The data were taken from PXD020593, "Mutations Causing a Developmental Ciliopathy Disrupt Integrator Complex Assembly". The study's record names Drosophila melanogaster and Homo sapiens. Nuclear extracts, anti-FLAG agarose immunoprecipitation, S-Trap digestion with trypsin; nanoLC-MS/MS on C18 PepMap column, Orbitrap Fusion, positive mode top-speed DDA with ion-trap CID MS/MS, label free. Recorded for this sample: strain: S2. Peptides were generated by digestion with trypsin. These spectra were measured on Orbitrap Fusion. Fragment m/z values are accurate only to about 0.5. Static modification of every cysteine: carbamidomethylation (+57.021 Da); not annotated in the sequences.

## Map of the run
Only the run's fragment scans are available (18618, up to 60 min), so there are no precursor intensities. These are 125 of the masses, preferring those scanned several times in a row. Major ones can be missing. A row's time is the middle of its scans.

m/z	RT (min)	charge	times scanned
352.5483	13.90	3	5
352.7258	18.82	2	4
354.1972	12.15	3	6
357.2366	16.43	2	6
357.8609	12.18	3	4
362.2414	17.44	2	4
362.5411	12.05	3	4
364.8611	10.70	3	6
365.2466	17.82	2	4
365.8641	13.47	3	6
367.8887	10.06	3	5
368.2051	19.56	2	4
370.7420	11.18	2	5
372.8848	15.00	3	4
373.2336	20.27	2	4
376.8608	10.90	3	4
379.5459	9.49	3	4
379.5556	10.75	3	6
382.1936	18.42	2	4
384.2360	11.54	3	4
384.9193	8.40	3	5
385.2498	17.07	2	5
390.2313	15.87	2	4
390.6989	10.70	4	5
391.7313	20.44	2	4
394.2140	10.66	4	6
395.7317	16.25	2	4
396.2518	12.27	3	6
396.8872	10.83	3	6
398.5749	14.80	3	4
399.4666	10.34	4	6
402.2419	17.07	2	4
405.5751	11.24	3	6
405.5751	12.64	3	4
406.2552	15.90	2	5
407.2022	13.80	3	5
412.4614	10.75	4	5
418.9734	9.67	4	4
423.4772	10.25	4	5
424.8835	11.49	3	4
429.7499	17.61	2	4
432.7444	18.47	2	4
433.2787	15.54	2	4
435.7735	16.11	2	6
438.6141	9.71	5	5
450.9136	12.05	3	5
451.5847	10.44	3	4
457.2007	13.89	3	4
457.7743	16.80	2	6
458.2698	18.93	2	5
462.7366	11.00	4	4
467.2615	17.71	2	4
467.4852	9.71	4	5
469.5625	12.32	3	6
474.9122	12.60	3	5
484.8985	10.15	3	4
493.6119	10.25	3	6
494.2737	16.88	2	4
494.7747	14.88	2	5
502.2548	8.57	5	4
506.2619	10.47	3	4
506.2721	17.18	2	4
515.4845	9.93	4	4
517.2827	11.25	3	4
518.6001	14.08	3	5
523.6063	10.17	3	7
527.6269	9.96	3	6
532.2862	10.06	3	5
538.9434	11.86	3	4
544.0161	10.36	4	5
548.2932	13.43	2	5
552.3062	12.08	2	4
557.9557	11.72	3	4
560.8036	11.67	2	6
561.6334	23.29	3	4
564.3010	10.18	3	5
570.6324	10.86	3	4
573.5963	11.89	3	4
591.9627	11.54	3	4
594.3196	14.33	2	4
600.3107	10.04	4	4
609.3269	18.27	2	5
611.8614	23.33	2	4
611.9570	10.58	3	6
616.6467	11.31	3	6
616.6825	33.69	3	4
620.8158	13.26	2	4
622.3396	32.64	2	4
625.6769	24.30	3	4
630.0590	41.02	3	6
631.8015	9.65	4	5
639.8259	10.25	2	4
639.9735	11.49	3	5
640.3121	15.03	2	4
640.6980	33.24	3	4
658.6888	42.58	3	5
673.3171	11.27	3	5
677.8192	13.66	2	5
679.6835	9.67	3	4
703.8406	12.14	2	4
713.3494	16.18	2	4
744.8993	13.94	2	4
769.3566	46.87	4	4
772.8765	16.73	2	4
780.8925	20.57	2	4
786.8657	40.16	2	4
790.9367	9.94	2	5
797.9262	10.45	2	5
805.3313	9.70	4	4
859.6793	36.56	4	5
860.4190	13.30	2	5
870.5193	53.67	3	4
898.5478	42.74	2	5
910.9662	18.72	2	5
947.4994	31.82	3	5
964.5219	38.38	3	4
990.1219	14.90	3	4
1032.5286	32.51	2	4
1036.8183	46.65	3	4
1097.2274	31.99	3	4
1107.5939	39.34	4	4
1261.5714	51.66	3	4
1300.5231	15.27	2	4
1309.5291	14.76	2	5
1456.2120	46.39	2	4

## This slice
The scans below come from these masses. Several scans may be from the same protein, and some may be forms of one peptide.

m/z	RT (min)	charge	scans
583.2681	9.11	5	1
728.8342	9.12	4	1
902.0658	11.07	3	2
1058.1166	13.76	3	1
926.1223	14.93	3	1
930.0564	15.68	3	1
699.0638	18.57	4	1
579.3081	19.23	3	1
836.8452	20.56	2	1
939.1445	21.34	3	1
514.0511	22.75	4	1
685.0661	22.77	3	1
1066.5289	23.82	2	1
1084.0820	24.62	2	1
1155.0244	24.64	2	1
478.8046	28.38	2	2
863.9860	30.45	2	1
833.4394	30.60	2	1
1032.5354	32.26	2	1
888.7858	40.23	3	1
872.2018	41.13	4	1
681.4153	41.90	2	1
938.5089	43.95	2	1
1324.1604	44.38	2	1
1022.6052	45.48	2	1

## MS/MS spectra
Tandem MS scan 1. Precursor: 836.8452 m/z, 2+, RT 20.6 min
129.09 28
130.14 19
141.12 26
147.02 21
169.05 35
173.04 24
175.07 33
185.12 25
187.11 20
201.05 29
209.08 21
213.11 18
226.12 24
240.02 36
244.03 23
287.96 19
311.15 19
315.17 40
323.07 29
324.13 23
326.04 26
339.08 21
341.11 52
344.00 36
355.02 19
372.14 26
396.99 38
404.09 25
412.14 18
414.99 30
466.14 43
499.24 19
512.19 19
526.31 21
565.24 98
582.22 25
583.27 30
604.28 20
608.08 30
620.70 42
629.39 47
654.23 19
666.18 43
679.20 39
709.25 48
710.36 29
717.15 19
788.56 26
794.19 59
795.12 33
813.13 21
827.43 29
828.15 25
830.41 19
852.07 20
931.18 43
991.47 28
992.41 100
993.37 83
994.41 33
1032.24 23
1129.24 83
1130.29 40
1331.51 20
Marked peaks: no ion series assigned
Rank 1: unidentified

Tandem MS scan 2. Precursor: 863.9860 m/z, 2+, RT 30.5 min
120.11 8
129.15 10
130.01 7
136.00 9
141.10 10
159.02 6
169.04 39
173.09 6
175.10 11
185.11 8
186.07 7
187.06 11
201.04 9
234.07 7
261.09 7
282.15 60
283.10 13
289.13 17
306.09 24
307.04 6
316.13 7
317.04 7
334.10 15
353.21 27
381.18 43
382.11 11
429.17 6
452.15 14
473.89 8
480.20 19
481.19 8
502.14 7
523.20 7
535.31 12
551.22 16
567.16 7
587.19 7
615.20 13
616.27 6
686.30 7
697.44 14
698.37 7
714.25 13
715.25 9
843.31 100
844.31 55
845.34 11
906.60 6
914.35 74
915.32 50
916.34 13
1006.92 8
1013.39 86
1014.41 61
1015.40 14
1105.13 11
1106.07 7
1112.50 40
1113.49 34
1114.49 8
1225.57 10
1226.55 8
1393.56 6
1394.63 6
Marked peaks:
y1 +R: 175.10
y8: 843.31
y9 +A: 914.35
y10 +V: 1013.39
y11 +V: 1112.50
y12 +L: 1225.57
y14 +PA: 1393.56
y14++: 697.44
b2 +WF: 334.10
b4 +PA: 502.14
b5 +L: 615.20
b6 +V: 714.25
y4-NH3: 429.17
b2-H2O: 316.13
a2: 306.09
a5: 587.19
a6: 686.30
imm F: 120.11
b5 isotope: 616.27
y8 isotope: 844.31
y9 isotope: 915.32
y10 isotope: 1014.41
y11 isotope: 1113.49
y12 isotope: 1226.55
y14 isotope: 1394.63
Rank 1: WFPALVVAPTAQATVR (confidence 0.90)
Source protein: Hat-trick, isoform D (htk, Q9VWP5)

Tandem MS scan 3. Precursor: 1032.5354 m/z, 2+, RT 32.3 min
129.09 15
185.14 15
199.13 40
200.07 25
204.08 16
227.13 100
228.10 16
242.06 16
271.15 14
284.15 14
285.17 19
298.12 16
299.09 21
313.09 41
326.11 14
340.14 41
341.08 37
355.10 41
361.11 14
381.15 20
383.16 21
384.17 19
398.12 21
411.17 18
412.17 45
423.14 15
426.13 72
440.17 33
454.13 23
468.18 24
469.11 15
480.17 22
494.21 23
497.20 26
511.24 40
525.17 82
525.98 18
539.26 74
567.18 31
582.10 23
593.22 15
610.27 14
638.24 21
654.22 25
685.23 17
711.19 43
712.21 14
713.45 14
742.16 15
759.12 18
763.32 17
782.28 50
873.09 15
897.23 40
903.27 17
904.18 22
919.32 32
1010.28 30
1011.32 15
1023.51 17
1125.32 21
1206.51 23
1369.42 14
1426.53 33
Marked peaks:
y4: 567.18
y5 +S: 654.22
y6 +G: 711.19
y7 +A: 782.28
y8 +D: 897.23
y9 +L: 1010.28
y10 +D: 1125.32
y12 +PF: 1369.42
y12++: 685.23
y13 +G: 1426.53
y14++ +V: 763.32
y18++: 919.32
b2 +IL: 227.13
b3 +L: 340.14
b4 +A: 411.17
b5 +G: 468.18
b6 +A: 539.26
b7 +V: 638.24
a2: 199.13
a4: 383.16
a5: 440.17
a6: 511.24
a7: 610.27
precursor-H2O++: 1023.51
y6 isotope: 712.21
y9 isotope: 1011.32
Rank 1: ILLAGAVGPFDLDAGSYEQK (confidence 0.99)
Source protein: Hat-trick, isoform D (htk, Q9VWP5)

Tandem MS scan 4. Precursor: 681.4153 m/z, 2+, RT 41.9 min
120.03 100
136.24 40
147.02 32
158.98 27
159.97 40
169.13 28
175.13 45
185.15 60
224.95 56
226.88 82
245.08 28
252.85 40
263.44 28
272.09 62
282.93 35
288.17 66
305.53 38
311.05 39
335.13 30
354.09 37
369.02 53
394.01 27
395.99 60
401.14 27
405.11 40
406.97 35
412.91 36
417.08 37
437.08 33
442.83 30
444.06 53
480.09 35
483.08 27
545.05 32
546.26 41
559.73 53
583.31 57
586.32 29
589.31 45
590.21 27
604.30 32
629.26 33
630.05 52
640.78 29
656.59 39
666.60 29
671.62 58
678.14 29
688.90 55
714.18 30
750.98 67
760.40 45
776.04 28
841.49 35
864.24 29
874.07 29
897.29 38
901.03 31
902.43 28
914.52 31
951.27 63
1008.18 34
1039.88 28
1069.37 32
Marked peaks:
y1 +K: 147.02
y3 +MG: 335.13
y6 +GVL: 604.30
y7 +F: 750.98
y8 +L: 864.24
y9 +S: 951.27
y11++ +LL: 589.31
b9: 914.52
b5-H2O: 480.09
imm F: 120.03
Rank 1: LALLSLFGVLMGK (confidence 0.99)
Source protein: Protein purity of essence (poe, Q9VLT5)

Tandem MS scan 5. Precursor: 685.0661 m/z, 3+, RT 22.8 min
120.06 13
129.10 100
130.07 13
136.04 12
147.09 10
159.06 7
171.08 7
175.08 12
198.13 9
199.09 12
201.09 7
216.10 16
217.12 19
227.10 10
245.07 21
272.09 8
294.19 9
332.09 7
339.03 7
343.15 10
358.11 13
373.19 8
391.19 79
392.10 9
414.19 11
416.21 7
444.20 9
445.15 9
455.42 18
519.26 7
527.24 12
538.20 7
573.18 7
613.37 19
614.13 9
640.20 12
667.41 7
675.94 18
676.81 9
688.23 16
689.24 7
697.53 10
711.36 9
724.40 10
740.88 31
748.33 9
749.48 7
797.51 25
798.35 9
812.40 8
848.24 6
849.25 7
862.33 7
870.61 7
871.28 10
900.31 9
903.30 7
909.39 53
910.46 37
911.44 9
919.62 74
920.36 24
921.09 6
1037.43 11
Marked peaks:
y1 +R: 175.08
y3 +PA: 343.15
y4 +A: 414.19
y5 +I: 527.24
y6 +L: 640.20
y7 +A: 711.36
y8 +T: 812.40
y9 +P: 909.39
y9++: 455.42
y10 +K: 1037.43
y10++: 519.26
y14++: 697.53
y15++ +S: 740.88
y16++ +L: 797.51
y17++ +F: 871.28
y18++ +P: 919.62
b2 +SK: 216.10
b5 +PFL: 573.18
b9: 903.30
b2-H2O: 198.13
imm F: 120.06
y9 isotope: 910.46
Rank 1: SKPFLSGADIKPTALIAPAR (confidence 0.99)
Source protein: Hat-trick, isoform D (htk, Q9VWP5)

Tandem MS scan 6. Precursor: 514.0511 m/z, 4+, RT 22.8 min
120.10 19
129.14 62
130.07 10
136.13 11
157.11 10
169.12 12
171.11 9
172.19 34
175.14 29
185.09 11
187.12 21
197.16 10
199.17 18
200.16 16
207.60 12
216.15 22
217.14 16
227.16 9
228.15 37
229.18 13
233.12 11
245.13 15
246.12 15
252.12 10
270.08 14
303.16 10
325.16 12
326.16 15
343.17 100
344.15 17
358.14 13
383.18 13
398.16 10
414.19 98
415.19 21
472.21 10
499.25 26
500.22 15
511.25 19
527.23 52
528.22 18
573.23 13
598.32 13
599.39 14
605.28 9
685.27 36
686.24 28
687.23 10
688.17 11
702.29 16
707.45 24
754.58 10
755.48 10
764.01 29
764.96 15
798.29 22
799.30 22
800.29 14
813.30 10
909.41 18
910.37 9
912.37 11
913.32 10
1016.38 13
Same neutral mass as scan 5, at another charge and at about the same time. The peaks in common include scan 5's b2, b5, y1, y3, y4, y5 and y9.
Marked peaks:
y1 +R: 175.14
y3 +PA: 343.17
y3++: 172.19
y4 +A: 414.19
y5 +I: 527.23
y9: 909.41
b2 +SK: 216.15
b5 +PFL: 573.23
b10: 1016.38
b14++: 707.45
b15++ +L: 764.01
y2-H2O: 228.15
y3-H2O: 325.16
y3-NH3: 326.16
y1-H2O or b3++: 157.11
imm F: 120.10
y4 isotope: 415.19
y5 isotope: 528.22
y9 isotope: 910.37
Rank 1: SKPFLSGADIKPTALIAPAR (confidence 0.99)
Source protein: Hat-trick, isoform D (htk, Q9VWP5)

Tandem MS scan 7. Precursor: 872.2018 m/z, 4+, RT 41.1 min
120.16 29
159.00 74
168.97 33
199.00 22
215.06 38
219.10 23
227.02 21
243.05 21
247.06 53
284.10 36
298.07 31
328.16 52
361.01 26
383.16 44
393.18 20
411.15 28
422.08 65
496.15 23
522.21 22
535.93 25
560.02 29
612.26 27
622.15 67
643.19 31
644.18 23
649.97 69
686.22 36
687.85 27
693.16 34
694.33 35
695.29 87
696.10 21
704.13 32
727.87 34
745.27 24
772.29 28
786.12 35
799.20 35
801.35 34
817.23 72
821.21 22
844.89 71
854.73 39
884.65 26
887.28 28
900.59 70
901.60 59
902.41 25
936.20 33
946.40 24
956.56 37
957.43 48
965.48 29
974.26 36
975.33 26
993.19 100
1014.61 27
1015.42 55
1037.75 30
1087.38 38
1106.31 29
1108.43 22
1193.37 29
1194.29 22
Marked peaks:
y3 +AHR: 383.16
y4 +L: 496.15
y5 +F: 643.19
y6 +E: 772.29
y7 +D: 887.28
y8 +S: 974.26
y9 +L: 1087.38
y12++ +STV: 687.85
y15++ +EAN: 844.89
y17++ +QL: 965.48
y18++ +V: 1015.42
y19++ +W: 1108.43
b2 +VF: 247.06
b5 +IAE: 560.02
b10++: 522.21
a2: 219.10
imm F: 120.16
imm W: 159.00
y8 isotope: 975.33
Rank 1: VFIAETPTLAIDWVQLEANSTVLSDEFLAHR (confidence 0.99)
Source protein: DNA-directed RNA polymerase II subunit RPB3 (Polr2C, O97183)

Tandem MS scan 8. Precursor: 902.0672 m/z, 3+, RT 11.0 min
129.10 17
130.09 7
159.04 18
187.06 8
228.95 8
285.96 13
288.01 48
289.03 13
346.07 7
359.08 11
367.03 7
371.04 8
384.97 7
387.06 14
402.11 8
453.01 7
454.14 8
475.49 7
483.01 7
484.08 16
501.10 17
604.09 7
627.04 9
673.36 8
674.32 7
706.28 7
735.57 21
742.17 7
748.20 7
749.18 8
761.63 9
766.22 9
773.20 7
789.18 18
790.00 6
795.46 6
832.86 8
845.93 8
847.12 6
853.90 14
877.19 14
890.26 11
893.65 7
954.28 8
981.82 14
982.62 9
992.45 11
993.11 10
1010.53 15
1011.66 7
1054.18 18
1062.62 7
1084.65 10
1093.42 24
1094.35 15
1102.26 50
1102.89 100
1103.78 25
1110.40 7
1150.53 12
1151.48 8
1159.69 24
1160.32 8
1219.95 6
Marked peaks:
y3 +AKK: 346.07
y7: 748.20
y8 +E: 877.19
y9 +D: 992.45
y15++: 789.18
y16++ +S: 832.86
y19++ +PNS: 981.82
y20++ +G: 1010.53
y21++ +S: 1054.18
y22++ +P: 1102.89
y22+++: 735.57
y23++ +N: 1159.69
b2 +TG: 159.04
b3 +E: 288.01
b4 +V: 387.06
b5 +N: 501.10
b8 +PSG: 742.17
b16++: 749.18
y22-H2O++: 1093.42
y23-H2O++: 1150.53
b5-NH3: 484.08
b12-NH3: 1110.40
a4: 359.08
Rank 1: TGEVNPSGPNSSPDSASQDESGEEAKK (confidence 0.99)
Source protein: Hat-trick, isoform D (htk, Q9VWP5)

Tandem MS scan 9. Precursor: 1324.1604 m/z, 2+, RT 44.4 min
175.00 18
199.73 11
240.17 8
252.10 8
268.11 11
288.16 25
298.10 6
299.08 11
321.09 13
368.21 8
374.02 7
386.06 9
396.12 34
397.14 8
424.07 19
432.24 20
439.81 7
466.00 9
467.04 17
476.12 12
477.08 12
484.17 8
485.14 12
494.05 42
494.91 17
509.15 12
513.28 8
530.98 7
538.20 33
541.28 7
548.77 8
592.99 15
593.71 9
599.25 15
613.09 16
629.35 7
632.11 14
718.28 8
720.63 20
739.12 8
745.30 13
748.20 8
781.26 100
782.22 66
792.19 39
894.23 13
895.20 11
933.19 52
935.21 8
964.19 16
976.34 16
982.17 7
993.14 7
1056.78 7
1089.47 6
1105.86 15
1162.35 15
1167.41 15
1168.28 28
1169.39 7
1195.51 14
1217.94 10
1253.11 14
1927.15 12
Marked peaks:
y1 +R: 175.00
y3 +WD: 476.12
y4 +H: 613.09
y6 +PA: 781.26
y7 +L: 894.23
y10 +SSV: 1167.41
b5: 494.05
b6 +V: 592.99
b8 +QA: 792.19
b10 +AL: 976.34
a3: 298.10
a5: 466.00
b5 isotope: 494.91
Rank 1: [Gln->pyro-Glu]-QDVPAVQAALEFLDSSVLPAHWDR (confidence 0.99)
Source protein: Hat-trick, isoform D (htk, Q9VWP5)

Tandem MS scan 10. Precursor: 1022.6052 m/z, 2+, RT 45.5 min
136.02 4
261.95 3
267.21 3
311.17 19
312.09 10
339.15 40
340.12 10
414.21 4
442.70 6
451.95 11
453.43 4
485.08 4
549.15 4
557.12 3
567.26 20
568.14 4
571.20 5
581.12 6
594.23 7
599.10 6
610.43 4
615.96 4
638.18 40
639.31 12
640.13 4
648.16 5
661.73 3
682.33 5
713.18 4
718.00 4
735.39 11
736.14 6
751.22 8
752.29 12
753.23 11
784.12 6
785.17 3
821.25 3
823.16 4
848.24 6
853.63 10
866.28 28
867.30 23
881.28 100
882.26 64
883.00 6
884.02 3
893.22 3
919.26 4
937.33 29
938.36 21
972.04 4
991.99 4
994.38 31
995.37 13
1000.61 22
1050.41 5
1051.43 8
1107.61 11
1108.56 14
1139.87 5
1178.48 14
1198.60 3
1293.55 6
Marked peaks:
y8: 994.38
y9 +L: 1107.61
y10 +A: 1178.48
b7: 866.28
b8 +A: 937.33
b9 +L: 1050.41
b15++: 881.28
b7-H2O: 848.24
b8 isotope: 938.36
y8 isotope: 995.37
Rank 1: LRLLLQEALWPEGKLHK (confidence 0.35); something else (confidence 0.65)
Source protein: Cytoplasmic dynein 2 intermediate chain 1 (DYNC2I1, Q8WVS4, Homo sapiens), if the peptide is right

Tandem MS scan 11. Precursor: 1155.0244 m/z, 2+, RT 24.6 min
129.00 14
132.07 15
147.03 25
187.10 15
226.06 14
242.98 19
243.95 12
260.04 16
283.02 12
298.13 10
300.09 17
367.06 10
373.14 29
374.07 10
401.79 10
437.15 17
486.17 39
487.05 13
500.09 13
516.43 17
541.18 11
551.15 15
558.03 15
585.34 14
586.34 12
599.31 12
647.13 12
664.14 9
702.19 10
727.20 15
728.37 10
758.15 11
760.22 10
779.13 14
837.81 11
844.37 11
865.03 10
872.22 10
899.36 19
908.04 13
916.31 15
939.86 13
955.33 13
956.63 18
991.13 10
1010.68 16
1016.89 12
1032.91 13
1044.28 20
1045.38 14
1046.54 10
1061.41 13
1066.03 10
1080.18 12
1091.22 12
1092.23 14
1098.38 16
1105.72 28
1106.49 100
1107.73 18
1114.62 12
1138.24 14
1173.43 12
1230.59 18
Marked peaks:
y1 +K: 147.03
y2 +I: 260.04
y3 +I: 373.14
y4 +L: 486.17
y5 +I: 599.31
y9: 1044.28
y10 +E: 1173.43
y11 +G: 1230.59
b2 +NQ: 242.98
b3 +G: 300.09
b5 +EE: 558.03
b8 +DNE: 916.31
y1-H2O: 129.00
b2-NH3: 226.06
b3-NH3: 283.02
b5-NH3: 541.18
b9-H2O: 1061.41
y3 isotope: 374.07
y4 isotope: 487.05
y9 isotope: 1045.38
Rank 1: NQGEEDNEYGESNDEILIIK (confidence 0.99)
Source protein: DNA-directed RNA polymerase II subunit RPB3 (Polr2C, O97183)

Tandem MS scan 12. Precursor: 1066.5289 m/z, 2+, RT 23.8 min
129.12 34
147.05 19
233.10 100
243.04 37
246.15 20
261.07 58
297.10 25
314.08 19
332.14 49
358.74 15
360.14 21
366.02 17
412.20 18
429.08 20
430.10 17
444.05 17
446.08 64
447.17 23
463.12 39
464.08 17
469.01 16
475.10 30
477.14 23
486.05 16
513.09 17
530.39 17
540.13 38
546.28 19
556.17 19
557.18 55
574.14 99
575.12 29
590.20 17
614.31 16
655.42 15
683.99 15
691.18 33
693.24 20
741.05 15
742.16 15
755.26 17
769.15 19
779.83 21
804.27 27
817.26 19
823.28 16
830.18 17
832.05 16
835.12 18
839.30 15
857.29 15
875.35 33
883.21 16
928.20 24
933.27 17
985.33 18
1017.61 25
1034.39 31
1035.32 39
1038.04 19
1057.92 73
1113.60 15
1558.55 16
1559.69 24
Marked peaks:
y1 +K: 147.05
y2 +V: 246.15
y3 +N: 360.14
y4 +D: 475.10
y5 +D: 590.20
y6 +T: 691.18
y7 +L: 804.27
y8 +E: 933.27
y9 +T: 1034.39
y14: 1558.55
y14++: 779.83
b2 +PY: 261.07
b3 +A: 332.14
b4 +N: 446.08
b5 +Q: 574.14
b8 +PSV: 857.29
b9 +Q: 985.33
y1-H2O: 129.12
b2-H2O: 243.04
b3-H2O: 314.08
b4-NH3: 429.08
b5-H2O: 556.17
b5-NH3: 557.18
b8-H2O: 839.30
a2: 233.10
b4 isotope: 447.17
b5 isotope: 575.12
Rank 1: PYANQPSVQITELTDDNVK (confidence 0.99)
Source protein: DNA-directed RNA polymerase II subunit RPB3 (Polr2C, O97183)

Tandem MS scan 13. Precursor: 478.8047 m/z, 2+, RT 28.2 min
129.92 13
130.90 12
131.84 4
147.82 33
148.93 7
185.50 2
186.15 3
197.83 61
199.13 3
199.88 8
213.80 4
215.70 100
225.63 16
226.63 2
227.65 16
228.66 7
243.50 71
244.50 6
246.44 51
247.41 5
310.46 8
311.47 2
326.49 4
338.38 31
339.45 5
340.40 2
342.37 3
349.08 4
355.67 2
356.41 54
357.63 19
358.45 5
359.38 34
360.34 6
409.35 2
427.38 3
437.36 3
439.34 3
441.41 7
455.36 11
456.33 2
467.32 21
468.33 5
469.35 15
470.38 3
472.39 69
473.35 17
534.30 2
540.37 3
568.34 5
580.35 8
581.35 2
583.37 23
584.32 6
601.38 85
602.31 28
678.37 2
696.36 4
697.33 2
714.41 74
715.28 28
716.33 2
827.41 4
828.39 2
Marked peaks:
y2 +VK: 246.44
y3 +L: 359.38
y4 +L: 472.39
y5 +E: 601.38
y6 +L: 714.41
b3 +ELL: 356.41
y3-NH3: 342.37
y4-NH3: 455.36
y5-H2O: 583.37
b3-H2O: 338.38
b4-H2O: 467.32
b5-H2O: 580.35
y3 isotope: 360.34
y4-NH3 isotope: 456.33
b4-H2O isotope: 468.33
y4 isotope: 473.35
b5-H2O isotope: 581.35
y5-H2O isotope: 584.32
y5 isotope: 602.31
y6 isotope: 715.28
Rank 1: ELLELLVK (confidence 0.90)
Source protein: Integrator complex subunit 4 (IntS4, Q9W3E1)

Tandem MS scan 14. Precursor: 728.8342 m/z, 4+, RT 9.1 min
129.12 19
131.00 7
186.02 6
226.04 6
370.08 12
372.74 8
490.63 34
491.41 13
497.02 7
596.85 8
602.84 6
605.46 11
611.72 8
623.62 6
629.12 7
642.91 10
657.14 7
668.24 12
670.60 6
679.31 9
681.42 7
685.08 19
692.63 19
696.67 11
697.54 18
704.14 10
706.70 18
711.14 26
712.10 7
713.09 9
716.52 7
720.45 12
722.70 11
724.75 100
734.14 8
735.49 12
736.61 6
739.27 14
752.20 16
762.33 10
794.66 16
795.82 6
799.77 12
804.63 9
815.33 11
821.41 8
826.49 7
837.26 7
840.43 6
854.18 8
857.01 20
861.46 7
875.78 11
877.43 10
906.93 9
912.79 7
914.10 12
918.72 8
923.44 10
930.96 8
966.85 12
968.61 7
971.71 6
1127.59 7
Marked peaks:
y8: 923.44
y12++: 670.60
y13+++ +E: 490.63
y14++ +E: 799.77
y15++ +D: 857.01
y16++ +N: 914.10
b13++: 722.70
b17++: 966.85
b19+++ +GP: 696.67
y1-H2O: 129.12
a2: 131.00
y6 or b7-NH3: 739.27
precursor-H2O++++: 724.75
Rank 1: ASEDKKPSENNDEEDEDGPSPNKRPK (confidence 0.99)
Source protein: GM15464p (CG30122-RB, C7LAA5)

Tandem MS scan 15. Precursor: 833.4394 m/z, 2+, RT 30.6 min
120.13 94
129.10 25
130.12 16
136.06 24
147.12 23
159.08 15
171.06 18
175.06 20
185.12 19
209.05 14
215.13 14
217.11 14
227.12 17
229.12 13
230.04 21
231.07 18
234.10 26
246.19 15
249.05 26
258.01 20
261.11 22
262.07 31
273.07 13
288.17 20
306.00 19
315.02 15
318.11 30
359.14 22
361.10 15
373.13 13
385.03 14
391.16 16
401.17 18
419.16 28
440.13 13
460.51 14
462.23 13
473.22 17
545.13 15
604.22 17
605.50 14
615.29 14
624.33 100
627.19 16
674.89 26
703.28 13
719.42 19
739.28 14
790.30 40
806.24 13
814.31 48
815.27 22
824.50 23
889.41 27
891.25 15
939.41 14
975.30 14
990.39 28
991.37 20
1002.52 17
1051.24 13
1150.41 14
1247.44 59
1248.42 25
Marked peaks:
y1 +K: 147.12
y2 +V: 246.19
y3 +L: 359.14
y4 +N: 473.22
y5 +M: 604.22
y6 +V: 703.28
y7 +S: 790.30
y8 +V: 889.41
y9 +T: 990.39
y10 +C: 1150.41
y11 +P: 1247.44
y11++: 624.33
y12++ +T: 674.89
b2 +LG: 171.06
b3 +F: 318.11
b4 +T: 419.16
b4-H2O: 401.17
a4: 391.16
precursor-H2O++: 824.50
imm F: 120.13
y9 isotope: 991.37
y11 isotope: 1248.42
Rank 1: LGFTPCTVSVMNLVK (confidence 0.99)
Source protein: Hat-trick, isoform D (htk, Q9VWP5)

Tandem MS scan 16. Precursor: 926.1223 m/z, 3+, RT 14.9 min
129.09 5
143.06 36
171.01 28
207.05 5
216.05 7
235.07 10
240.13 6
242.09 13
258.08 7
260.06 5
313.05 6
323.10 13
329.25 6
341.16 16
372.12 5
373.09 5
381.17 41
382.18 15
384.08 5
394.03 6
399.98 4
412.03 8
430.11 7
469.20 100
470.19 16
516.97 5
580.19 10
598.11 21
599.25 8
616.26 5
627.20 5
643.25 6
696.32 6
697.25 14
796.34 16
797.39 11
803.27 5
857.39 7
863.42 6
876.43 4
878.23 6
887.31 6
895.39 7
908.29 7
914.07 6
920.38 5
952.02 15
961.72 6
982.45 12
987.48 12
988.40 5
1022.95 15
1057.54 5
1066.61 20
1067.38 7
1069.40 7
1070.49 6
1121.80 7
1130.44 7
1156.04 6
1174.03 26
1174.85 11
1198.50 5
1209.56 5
Marked peaks:
y3 +PKK: 372.12
y4 +P: 469.20
y4++: 235.07
y5 +E: 598.11
y6 +V: 697.25
y7 +V: 796.34
y8 +V: 895.39
y9 +S: 982.45
y10 +S: 1069.40
y11 +E: 1198.50
y12++ +S: 643.25
y17++: 887.31
y18++ +E: 952.02
y19++ +A: 987.48
y20++ +A: 1022.95
y21++ +S: 1066.61
y22++ +Q: 1130.44
y23++ +S: 1174.03
y24++ +A: 1209.56
b2 +AV: 171.01
b5 +STA: 430.11
b7++ +SQ: 323.10
b9 +SA: 803.27
y5-H2O: 580.19
b5-H2O: 412.03
b7-H2O: 627.20
a2: 143.06
y4 isotope: 470.19
y5 isotope: 599.25
Rank 1: AVSTASQSAAEESGNTSESSVVVEPPKK (confidence 0.99)
Source protein: Hat-trick, isoform D (htk, Q9VWP5)

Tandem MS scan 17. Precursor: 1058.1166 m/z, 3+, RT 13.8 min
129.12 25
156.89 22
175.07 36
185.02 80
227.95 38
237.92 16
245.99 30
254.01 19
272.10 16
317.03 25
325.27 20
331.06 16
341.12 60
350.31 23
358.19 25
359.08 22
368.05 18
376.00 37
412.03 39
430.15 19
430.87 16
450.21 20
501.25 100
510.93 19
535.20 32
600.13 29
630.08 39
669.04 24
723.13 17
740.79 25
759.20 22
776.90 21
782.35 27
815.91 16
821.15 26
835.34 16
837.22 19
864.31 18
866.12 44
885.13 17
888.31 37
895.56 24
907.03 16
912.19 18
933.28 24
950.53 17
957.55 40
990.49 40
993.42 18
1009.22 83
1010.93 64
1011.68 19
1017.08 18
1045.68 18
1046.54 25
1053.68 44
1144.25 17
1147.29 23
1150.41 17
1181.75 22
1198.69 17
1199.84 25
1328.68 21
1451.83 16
Marked peaks:
y1 +R: 175.07
y2 +A: 245.99
y3 +A: 317.03
y5 +PS: 501.25
y6 +E: 630.08
y7 +E: 759.20
y8 +E: 888.31
y18++: 1010.93
y21++ +AAH: 1150.41
y25++: 1328.68
b2 +LA: 185.02
b3 +S: 272.10
b5 +SA: 430.15
b15++: 669.04
y2-H2O: 227.95
b3-H2O: 254.01
b4-H2O: 341.12
b5-H2O: 412.03
a4: 331.06
a2 or y1-H2O: 156.89
y22++ or b24-H2O++: 1198.69
Rank 1: LASSASSTAPAAHPSDDSEEDEEEEEPSAAR (confidence 0.99)
Source protein: Hat-trick, isoform D (htk, Q9VWP5)

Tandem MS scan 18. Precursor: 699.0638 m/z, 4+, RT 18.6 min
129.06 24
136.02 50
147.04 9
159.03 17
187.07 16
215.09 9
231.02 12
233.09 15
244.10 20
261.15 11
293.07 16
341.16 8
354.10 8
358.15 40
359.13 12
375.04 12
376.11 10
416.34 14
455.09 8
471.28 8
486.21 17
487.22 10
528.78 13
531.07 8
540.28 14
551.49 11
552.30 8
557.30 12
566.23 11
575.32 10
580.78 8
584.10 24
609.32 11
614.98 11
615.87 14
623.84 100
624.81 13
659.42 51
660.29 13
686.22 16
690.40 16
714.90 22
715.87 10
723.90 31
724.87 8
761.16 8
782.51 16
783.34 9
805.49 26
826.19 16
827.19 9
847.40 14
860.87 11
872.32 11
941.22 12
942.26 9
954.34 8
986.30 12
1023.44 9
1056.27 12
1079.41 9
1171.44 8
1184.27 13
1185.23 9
Marked peaks:
y1 +K: 147.04
y2 +N: 261.15
y3 +P: 358.15
y4 +K: 486.21
y5 +A: 557.30
y6 +E: 686.22
y7 +W: 872.32
y8 +N: 986.30
y9++ +Y: 575.32
y10++ +P: 623.84
y11++ +A: 659.42
y12++ +E: 723.90
y13++ +Y: 805.49
b3 +SEH: 354.10
b4 +T: 455.09
b5 +E: 584.10
b7 +LE: 826.19
b8 +D: 941.22
b8++: 471.28
b9 +D: 1056.27
b9++: 528.78
b10 +Q: 1184.27
y12-H2O++: 714.90
imm Y: 136.02
imm W: 159.03
y3 isotope: 359.13
b7 isotope: 827.19
b10 isotope: 1185.23
Rank 1: SEHTELEDDQYEAPYNWEAKPNK (confidence 0.99)
Source protein: DNA-directed RNA polymerase II subunit RPB3 (Polr2C, O97183)

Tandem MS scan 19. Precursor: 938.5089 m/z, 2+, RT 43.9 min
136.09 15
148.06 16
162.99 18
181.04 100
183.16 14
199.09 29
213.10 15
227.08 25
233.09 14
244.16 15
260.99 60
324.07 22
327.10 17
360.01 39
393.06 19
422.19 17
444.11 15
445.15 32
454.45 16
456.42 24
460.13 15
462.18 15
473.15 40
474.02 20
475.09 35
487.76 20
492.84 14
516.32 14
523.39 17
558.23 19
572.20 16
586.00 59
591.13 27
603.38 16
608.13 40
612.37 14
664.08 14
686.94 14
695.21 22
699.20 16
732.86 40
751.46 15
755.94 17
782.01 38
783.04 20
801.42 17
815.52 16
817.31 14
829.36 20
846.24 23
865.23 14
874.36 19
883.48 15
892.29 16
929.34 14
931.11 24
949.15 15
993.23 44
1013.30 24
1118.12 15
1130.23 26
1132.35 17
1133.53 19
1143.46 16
Marked peaks: no ion series assigned
Rank 1: unknown

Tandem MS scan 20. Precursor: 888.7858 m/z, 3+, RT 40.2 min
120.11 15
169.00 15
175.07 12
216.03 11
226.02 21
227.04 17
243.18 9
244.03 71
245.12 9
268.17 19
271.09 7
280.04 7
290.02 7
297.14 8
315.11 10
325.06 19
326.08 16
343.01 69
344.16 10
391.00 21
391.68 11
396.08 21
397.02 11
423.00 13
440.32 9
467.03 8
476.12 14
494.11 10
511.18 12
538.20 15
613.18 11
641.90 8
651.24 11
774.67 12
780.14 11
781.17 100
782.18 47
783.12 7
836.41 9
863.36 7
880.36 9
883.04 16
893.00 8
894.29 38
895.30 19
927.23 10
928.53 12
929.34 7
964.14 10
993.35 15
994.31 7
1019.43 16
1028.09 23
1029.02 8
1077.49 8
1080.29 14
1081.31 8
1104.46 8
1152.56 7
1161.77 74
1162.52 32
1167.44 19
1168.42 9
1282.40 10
Compared with scan 9, the neutral mass is about 17.03 Da heavier. The peaks in common include that scan's y1, y3, y4, y6, y7 and y10. Moved by the same mass: scan 9's b5 to 511.18.
Marked peaks:
y1 +R: 175.07
y2 +D: 290.02
y3 +W: 476.12
y4 +H: 613.18
y6 +PA: 781.17
y6++: 391.00
y7 +L: 894.29
y9 +SV: 1080.29
y10 +S: 1167.44
y11 +D: 1282.40
y11++: 641.90
y15++: 893.00
y16++ +A: 928.53
y17++ +A: 964.14
y18++ +Q: 1028.09
y19++ +V: 1077.49
y21++ +PA: 1161.77
y21+++: 774.67
b2 +QD: 244.03
b3 +V: 343.01
b5 +PA: 511.18
b9: 880.36
y21-H2O++: 1152.56
b2-H2O: 226.02
b3-H2O: 325.06
b4-NH3: 423.00
b5-NH3: 494.11
b9-NH3: 863.36
a2: 216.03
a3: 315.11
y14++ or b16++: 836.41
y8 or b10: 993.35
y6 isotope: 782.18
y7 isotope: 895.30
y9 isotope: 1081.31
y10 isotope: 1168.42
Rank 1: QDVPAVQAALEFLDSSVLPAHWDR (confidence 0.99)
Source protein: Hat-trick, isoform D (htk, Q9VWP5)

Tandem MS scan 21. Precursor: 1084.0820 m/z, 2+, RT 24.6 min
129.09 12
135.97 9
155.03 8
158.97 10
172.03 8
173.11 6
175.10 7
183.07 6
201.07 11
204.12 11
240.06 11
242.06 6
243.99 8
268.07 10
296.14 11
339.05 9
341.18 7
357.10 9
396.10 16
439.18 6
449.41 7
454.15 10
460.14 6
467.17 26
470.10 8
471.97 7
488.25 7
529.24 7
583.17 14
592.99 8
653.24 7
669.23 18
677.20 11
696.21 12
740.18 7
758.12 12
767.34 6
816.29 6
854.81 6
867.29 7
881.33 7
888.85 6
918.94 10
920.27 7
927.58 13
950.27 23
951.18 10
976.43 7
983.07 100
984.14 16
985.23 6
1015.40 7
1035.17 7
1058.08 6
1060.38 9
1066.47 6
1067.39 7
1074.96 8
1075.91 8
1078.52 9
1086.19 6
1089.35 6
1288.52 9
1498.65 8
Marked peaks:
y2 +GK: 204.12
y7: 653.24
y10 +PAE: 950.27
y11 +K: 1078.52
y13 +PL: 1288.52
y15 +PI: 1498.65
y20++: 983.07
b4: 357.10
b5 +I: 470.10
b7 +QA: 669.23
b10 +PIP: 976.43
b15++: 758.12
y1-H2O: 129.09
b4-H2O: 339.05
a2: 175.10
precursor-H2O++: 1074.96
y10 isotope: 951.18
Rank 1: AMPGIQAPIPLKPAEGSSFAGK (confidence 0.90)
Source protein: Hat-trick, isoform D (htk, Q9VWP5)

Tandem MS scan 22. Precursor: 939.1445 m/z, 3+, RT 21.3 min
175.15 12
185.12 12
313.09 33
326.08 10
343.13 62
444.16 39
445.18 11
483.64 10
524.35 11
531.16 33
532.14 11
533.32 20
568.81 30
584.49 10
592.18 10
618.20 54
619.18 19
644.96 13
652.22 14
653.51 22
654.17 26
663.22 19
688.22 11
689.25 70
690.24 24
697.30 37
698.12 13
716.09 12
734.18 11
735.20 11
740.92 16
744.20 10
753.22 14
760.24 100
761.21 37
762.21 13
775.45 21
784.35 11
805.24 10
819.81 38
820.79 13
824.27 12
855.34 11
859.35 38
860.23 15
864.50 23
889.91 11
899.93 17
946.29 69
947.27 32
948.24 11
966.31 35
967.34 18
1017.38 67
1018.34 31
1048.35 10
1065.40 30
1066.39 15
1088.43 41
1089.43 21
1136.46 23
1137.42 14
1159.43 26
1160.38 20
Marked peaks:
y3 +PAR: 343.13
y4 +T: 444.16
y5 +S: 531.16
y6 +S: 618.20
y7 +A: 689.25
y8 +A: 760.24
y9 +V: 859.35
y10 +S: 946.29
y11 +A: 1017.38
y12 +A: 1088.43
y13 +A: 1159.43
b2 +LA: 185.12
b3 +Q: 313.09
b6 +PNQ: 652.22
b7 +T: 753.22
b9 +NV: 966.31
b10 +V: 1065.40
b11 +A: 1136.46
b18++: 864.50
b19++ +A: 899.93
y3-NH3: 326.08
b7-H2O: 735.20
b15-H2O++: 740.92
b16-H2O++: 784.35
b17-H2O++: 819.81
b18-H2O++: 855.34
y4 isotope: 445.18
y5 isotope: 532.14
y6 isotope: 619.18
y7 isotope: 690.24
y8 isotope: 761.21
y9 isotope: 860.23
y10 isotope: 947.27
b9 isotope: 967.34
y11 isotope: 1018.34
b10 isotope: 1066.39
y12 isotope: 1089.43
b11 isotope: 1137.42
y13 isotope: 1160.38
Rank 1: LAQPNQTNVVASTSSSAAAASVAASSTPAR (confidence 0.99)
Source protein: Hat-trick, isoform D (htk, Q9VWP5)

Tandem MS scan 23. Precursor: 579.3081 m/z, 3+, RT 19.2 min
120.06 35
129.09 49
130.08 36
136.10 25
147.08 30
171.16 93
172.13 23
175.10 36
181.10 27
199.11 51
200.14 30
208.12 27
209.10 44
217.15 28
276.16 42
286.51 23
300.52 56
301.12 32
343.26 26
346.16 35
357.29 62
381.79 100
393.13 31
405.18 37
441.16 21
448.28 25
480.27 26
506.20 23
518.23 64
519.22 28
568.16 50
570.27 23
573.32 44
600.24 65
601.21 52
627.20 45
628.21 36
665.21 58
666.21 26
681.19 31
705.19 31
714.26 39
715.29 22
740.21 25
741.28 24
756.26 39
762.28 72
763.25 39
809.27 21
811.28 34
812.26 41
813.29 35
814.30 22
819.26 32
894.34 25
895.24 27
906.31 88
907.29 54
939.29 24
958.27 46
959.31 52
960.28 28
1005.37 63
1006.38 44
Marked peaks:
y1 +R: 175.10
y2 +T: 276.16
y3 +E: 405.18
y4 +I: 518.23
y5 +F: 665.21
y6 +P: 762.28
y8 +GS: 906.31
y9 +V: 1005.37
y12+++ +SHI: 448.28
y14++ +PA: 756.26
precursor-H2O+++: 573.32
imm F: 120.06
y4 isotope: 519.22
y6 isotope: 763.25
y8 isotope: 907.29
y9 isotope: 1006.38
Rank 1: QPPASHIVGSPFIETR (confidence 0.99)
Source protein: Hat-trick, isoform D (htk, Q9VWP5)

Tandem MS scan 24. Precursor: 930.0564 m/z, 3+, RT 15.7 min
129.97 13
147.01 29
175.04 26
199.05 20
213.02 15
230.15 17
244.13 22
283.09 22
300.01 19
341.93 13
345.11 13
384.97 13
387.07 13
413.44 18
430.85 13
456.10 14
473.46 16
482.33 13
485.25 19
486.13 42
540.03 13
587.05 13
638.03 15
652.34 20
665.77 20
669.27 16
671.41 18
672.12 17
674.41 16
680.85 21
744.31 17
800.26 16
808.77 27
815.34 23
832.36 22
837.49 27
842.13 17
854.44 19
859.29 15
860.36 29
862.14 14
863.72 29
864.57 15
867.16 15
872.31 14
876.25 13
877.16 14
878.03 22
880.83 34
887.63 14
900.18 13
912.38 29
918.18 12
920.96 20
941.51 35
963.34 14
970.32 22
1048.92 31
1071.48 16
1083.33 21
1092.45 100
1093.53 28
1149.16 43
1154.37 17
Marked peaks:
y1 +K: 147.01
y8: 970.32
y8++: 486.13
y18++: 1048.92
y19++ +S: 1092.45
y20++ +L: 1149.16
b2 +SS: 175.04
y1-NH3: 129.97
b4-H2O: 345.11
Rank 1: SSSTELSSETESYADEDSQSSDYRK (confidence 0.90)
Source protein: Hat-trick, isoform D (htk, Q9VWP5)

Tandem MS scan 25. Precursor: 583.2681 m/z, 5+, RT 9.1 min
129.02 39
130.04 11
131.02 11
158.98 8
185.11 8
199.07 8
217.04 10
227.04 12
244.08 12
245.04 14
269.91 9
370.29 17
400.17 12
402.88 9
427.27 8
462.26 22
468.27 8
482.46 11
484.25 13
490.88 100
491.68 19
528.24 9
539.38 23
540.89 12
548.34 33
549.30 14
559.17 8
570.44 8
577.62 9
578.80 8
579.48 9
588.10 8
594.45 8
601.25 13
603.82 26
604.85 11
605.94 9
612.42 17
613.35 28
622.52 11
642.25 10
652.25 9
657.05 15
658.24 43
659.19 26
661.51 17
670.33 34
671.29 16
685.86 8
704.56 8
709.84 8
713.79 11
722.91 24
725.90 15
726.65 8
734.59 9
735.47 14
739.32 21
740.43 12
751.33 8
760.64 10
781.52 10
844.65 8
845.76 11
Marked peaks:
y2 +PK: 244.08
y3 +R: 400.17
y4 +K: 528.24
y5 +N: 642.25
y6 +P: 739.32
y9++ +GPS: 490.88
y10++ +D: 548.34
y12++ +DE: 670.33
b2 +AS: 158.98
b12++: 658.24
b13++ +E: 722.91
y1-H2O: 129.02
y2-NH3: 227.04
y6 isotope: 740.43
Rank 1: ASEDKKPSENNDEEDEDGPSPNKRPK (confidence 0.99)
Source protein: GM15464p (CG30122-RB, C7LAA5)

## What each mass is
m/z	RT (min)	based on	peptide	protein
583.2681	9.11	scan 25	ASEDKKPSENNDEEDEDGPSPNKRPK	GM15464p (C7LAA5)
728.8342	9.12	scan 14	ASEDKKPSENNDEEDEDGPSPNKRPK	GM15464p (C7LAA5)
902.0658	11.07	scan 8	TGEVNPSGPNSSPDSASQDESGEEAKK	htk
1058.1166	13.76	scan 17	LASSASSTAPAAHPSDDSEEDEEEEEPSAAR	htk
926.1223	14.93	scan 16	AVSTASQSAAEESGNTSESSVVVEPPKK	htk
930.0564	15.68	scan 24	SSSTELSSETESYADEDSQSSDYRK	htk
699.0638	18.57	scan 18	SEHTELEDDQYEAPYNWEAKPNK	Polr2C
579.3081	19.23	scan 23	QPPASHIVGSPFIETR	htk
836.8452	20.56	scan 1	unlabelled	-
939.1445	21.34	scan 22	LAQPNQTNVVASTSSSAAAASVAASSTPAR	htk
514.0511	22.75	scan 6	SKPFLSGADIKPTALIAPAR	htk
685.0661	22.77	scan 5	SKPFLSGADIKPTALIAPAR	htk
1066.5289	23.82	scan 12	PYANQPSVQITELTDDNVK	Polr2C
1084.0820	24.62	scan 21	AMPGIQAPIPLKPAEGSSFAGK	htk
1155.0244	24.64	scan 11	NQGEEDNEYGESNDEILIIK	Polr2C
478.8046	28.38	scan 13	ELLELLVK	IntS4
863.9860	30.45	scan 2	WFPALVVAPTAQATVR	htk
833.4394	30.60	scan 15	LGFTPCTVSVMNLVK	htk
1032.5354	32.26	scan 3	ILLAGAVGPFDLDAGSYEQK	htk
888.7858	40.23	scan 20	QDVPAVQAALEFLDSSVLPAHWDR	htk
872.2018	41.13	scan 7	VFIAETPTLAIDWVQLEANSTVLSDEFLAHR	Polr2C
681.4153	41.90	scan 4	LALLSLFGVLMGK	poe
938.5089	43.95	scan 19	unlabelled	-
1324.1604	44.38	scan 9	[Gln->pyro-Glu]-QDVPAVQAALEFLDSSVLPAHWDR	htk
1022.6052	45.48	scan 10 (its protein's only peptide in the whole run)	LRLLLQEALWPEGKLHK (only a guess)	DYNC2I1, if the peptide is right (rests on one peptide)

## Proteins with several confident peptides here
- Scans 2, 3, 5, 6, 8, 9, 15, 16, 17, 20, 21, 22, 23 and 24: 12 peptides of Hat-trick, isoform D (htk, Q9VWP5). These scans cover residues 193-208, 244-267, 357-371, 430-487, 960-990, 1082-1106, 1157-1176, 1665-1680, 1712-1731, 1968-1989 and 2260-2286 of its 2486 residues.
- Scans 7, 11, 12 and 18: 4 peptides of DNA-directed RNA polymerase II subunit RPB3 (Polr2C, O97183). These scans cover residues 2-20, 37-67, 134-153 and 207-229 of its 275 residues.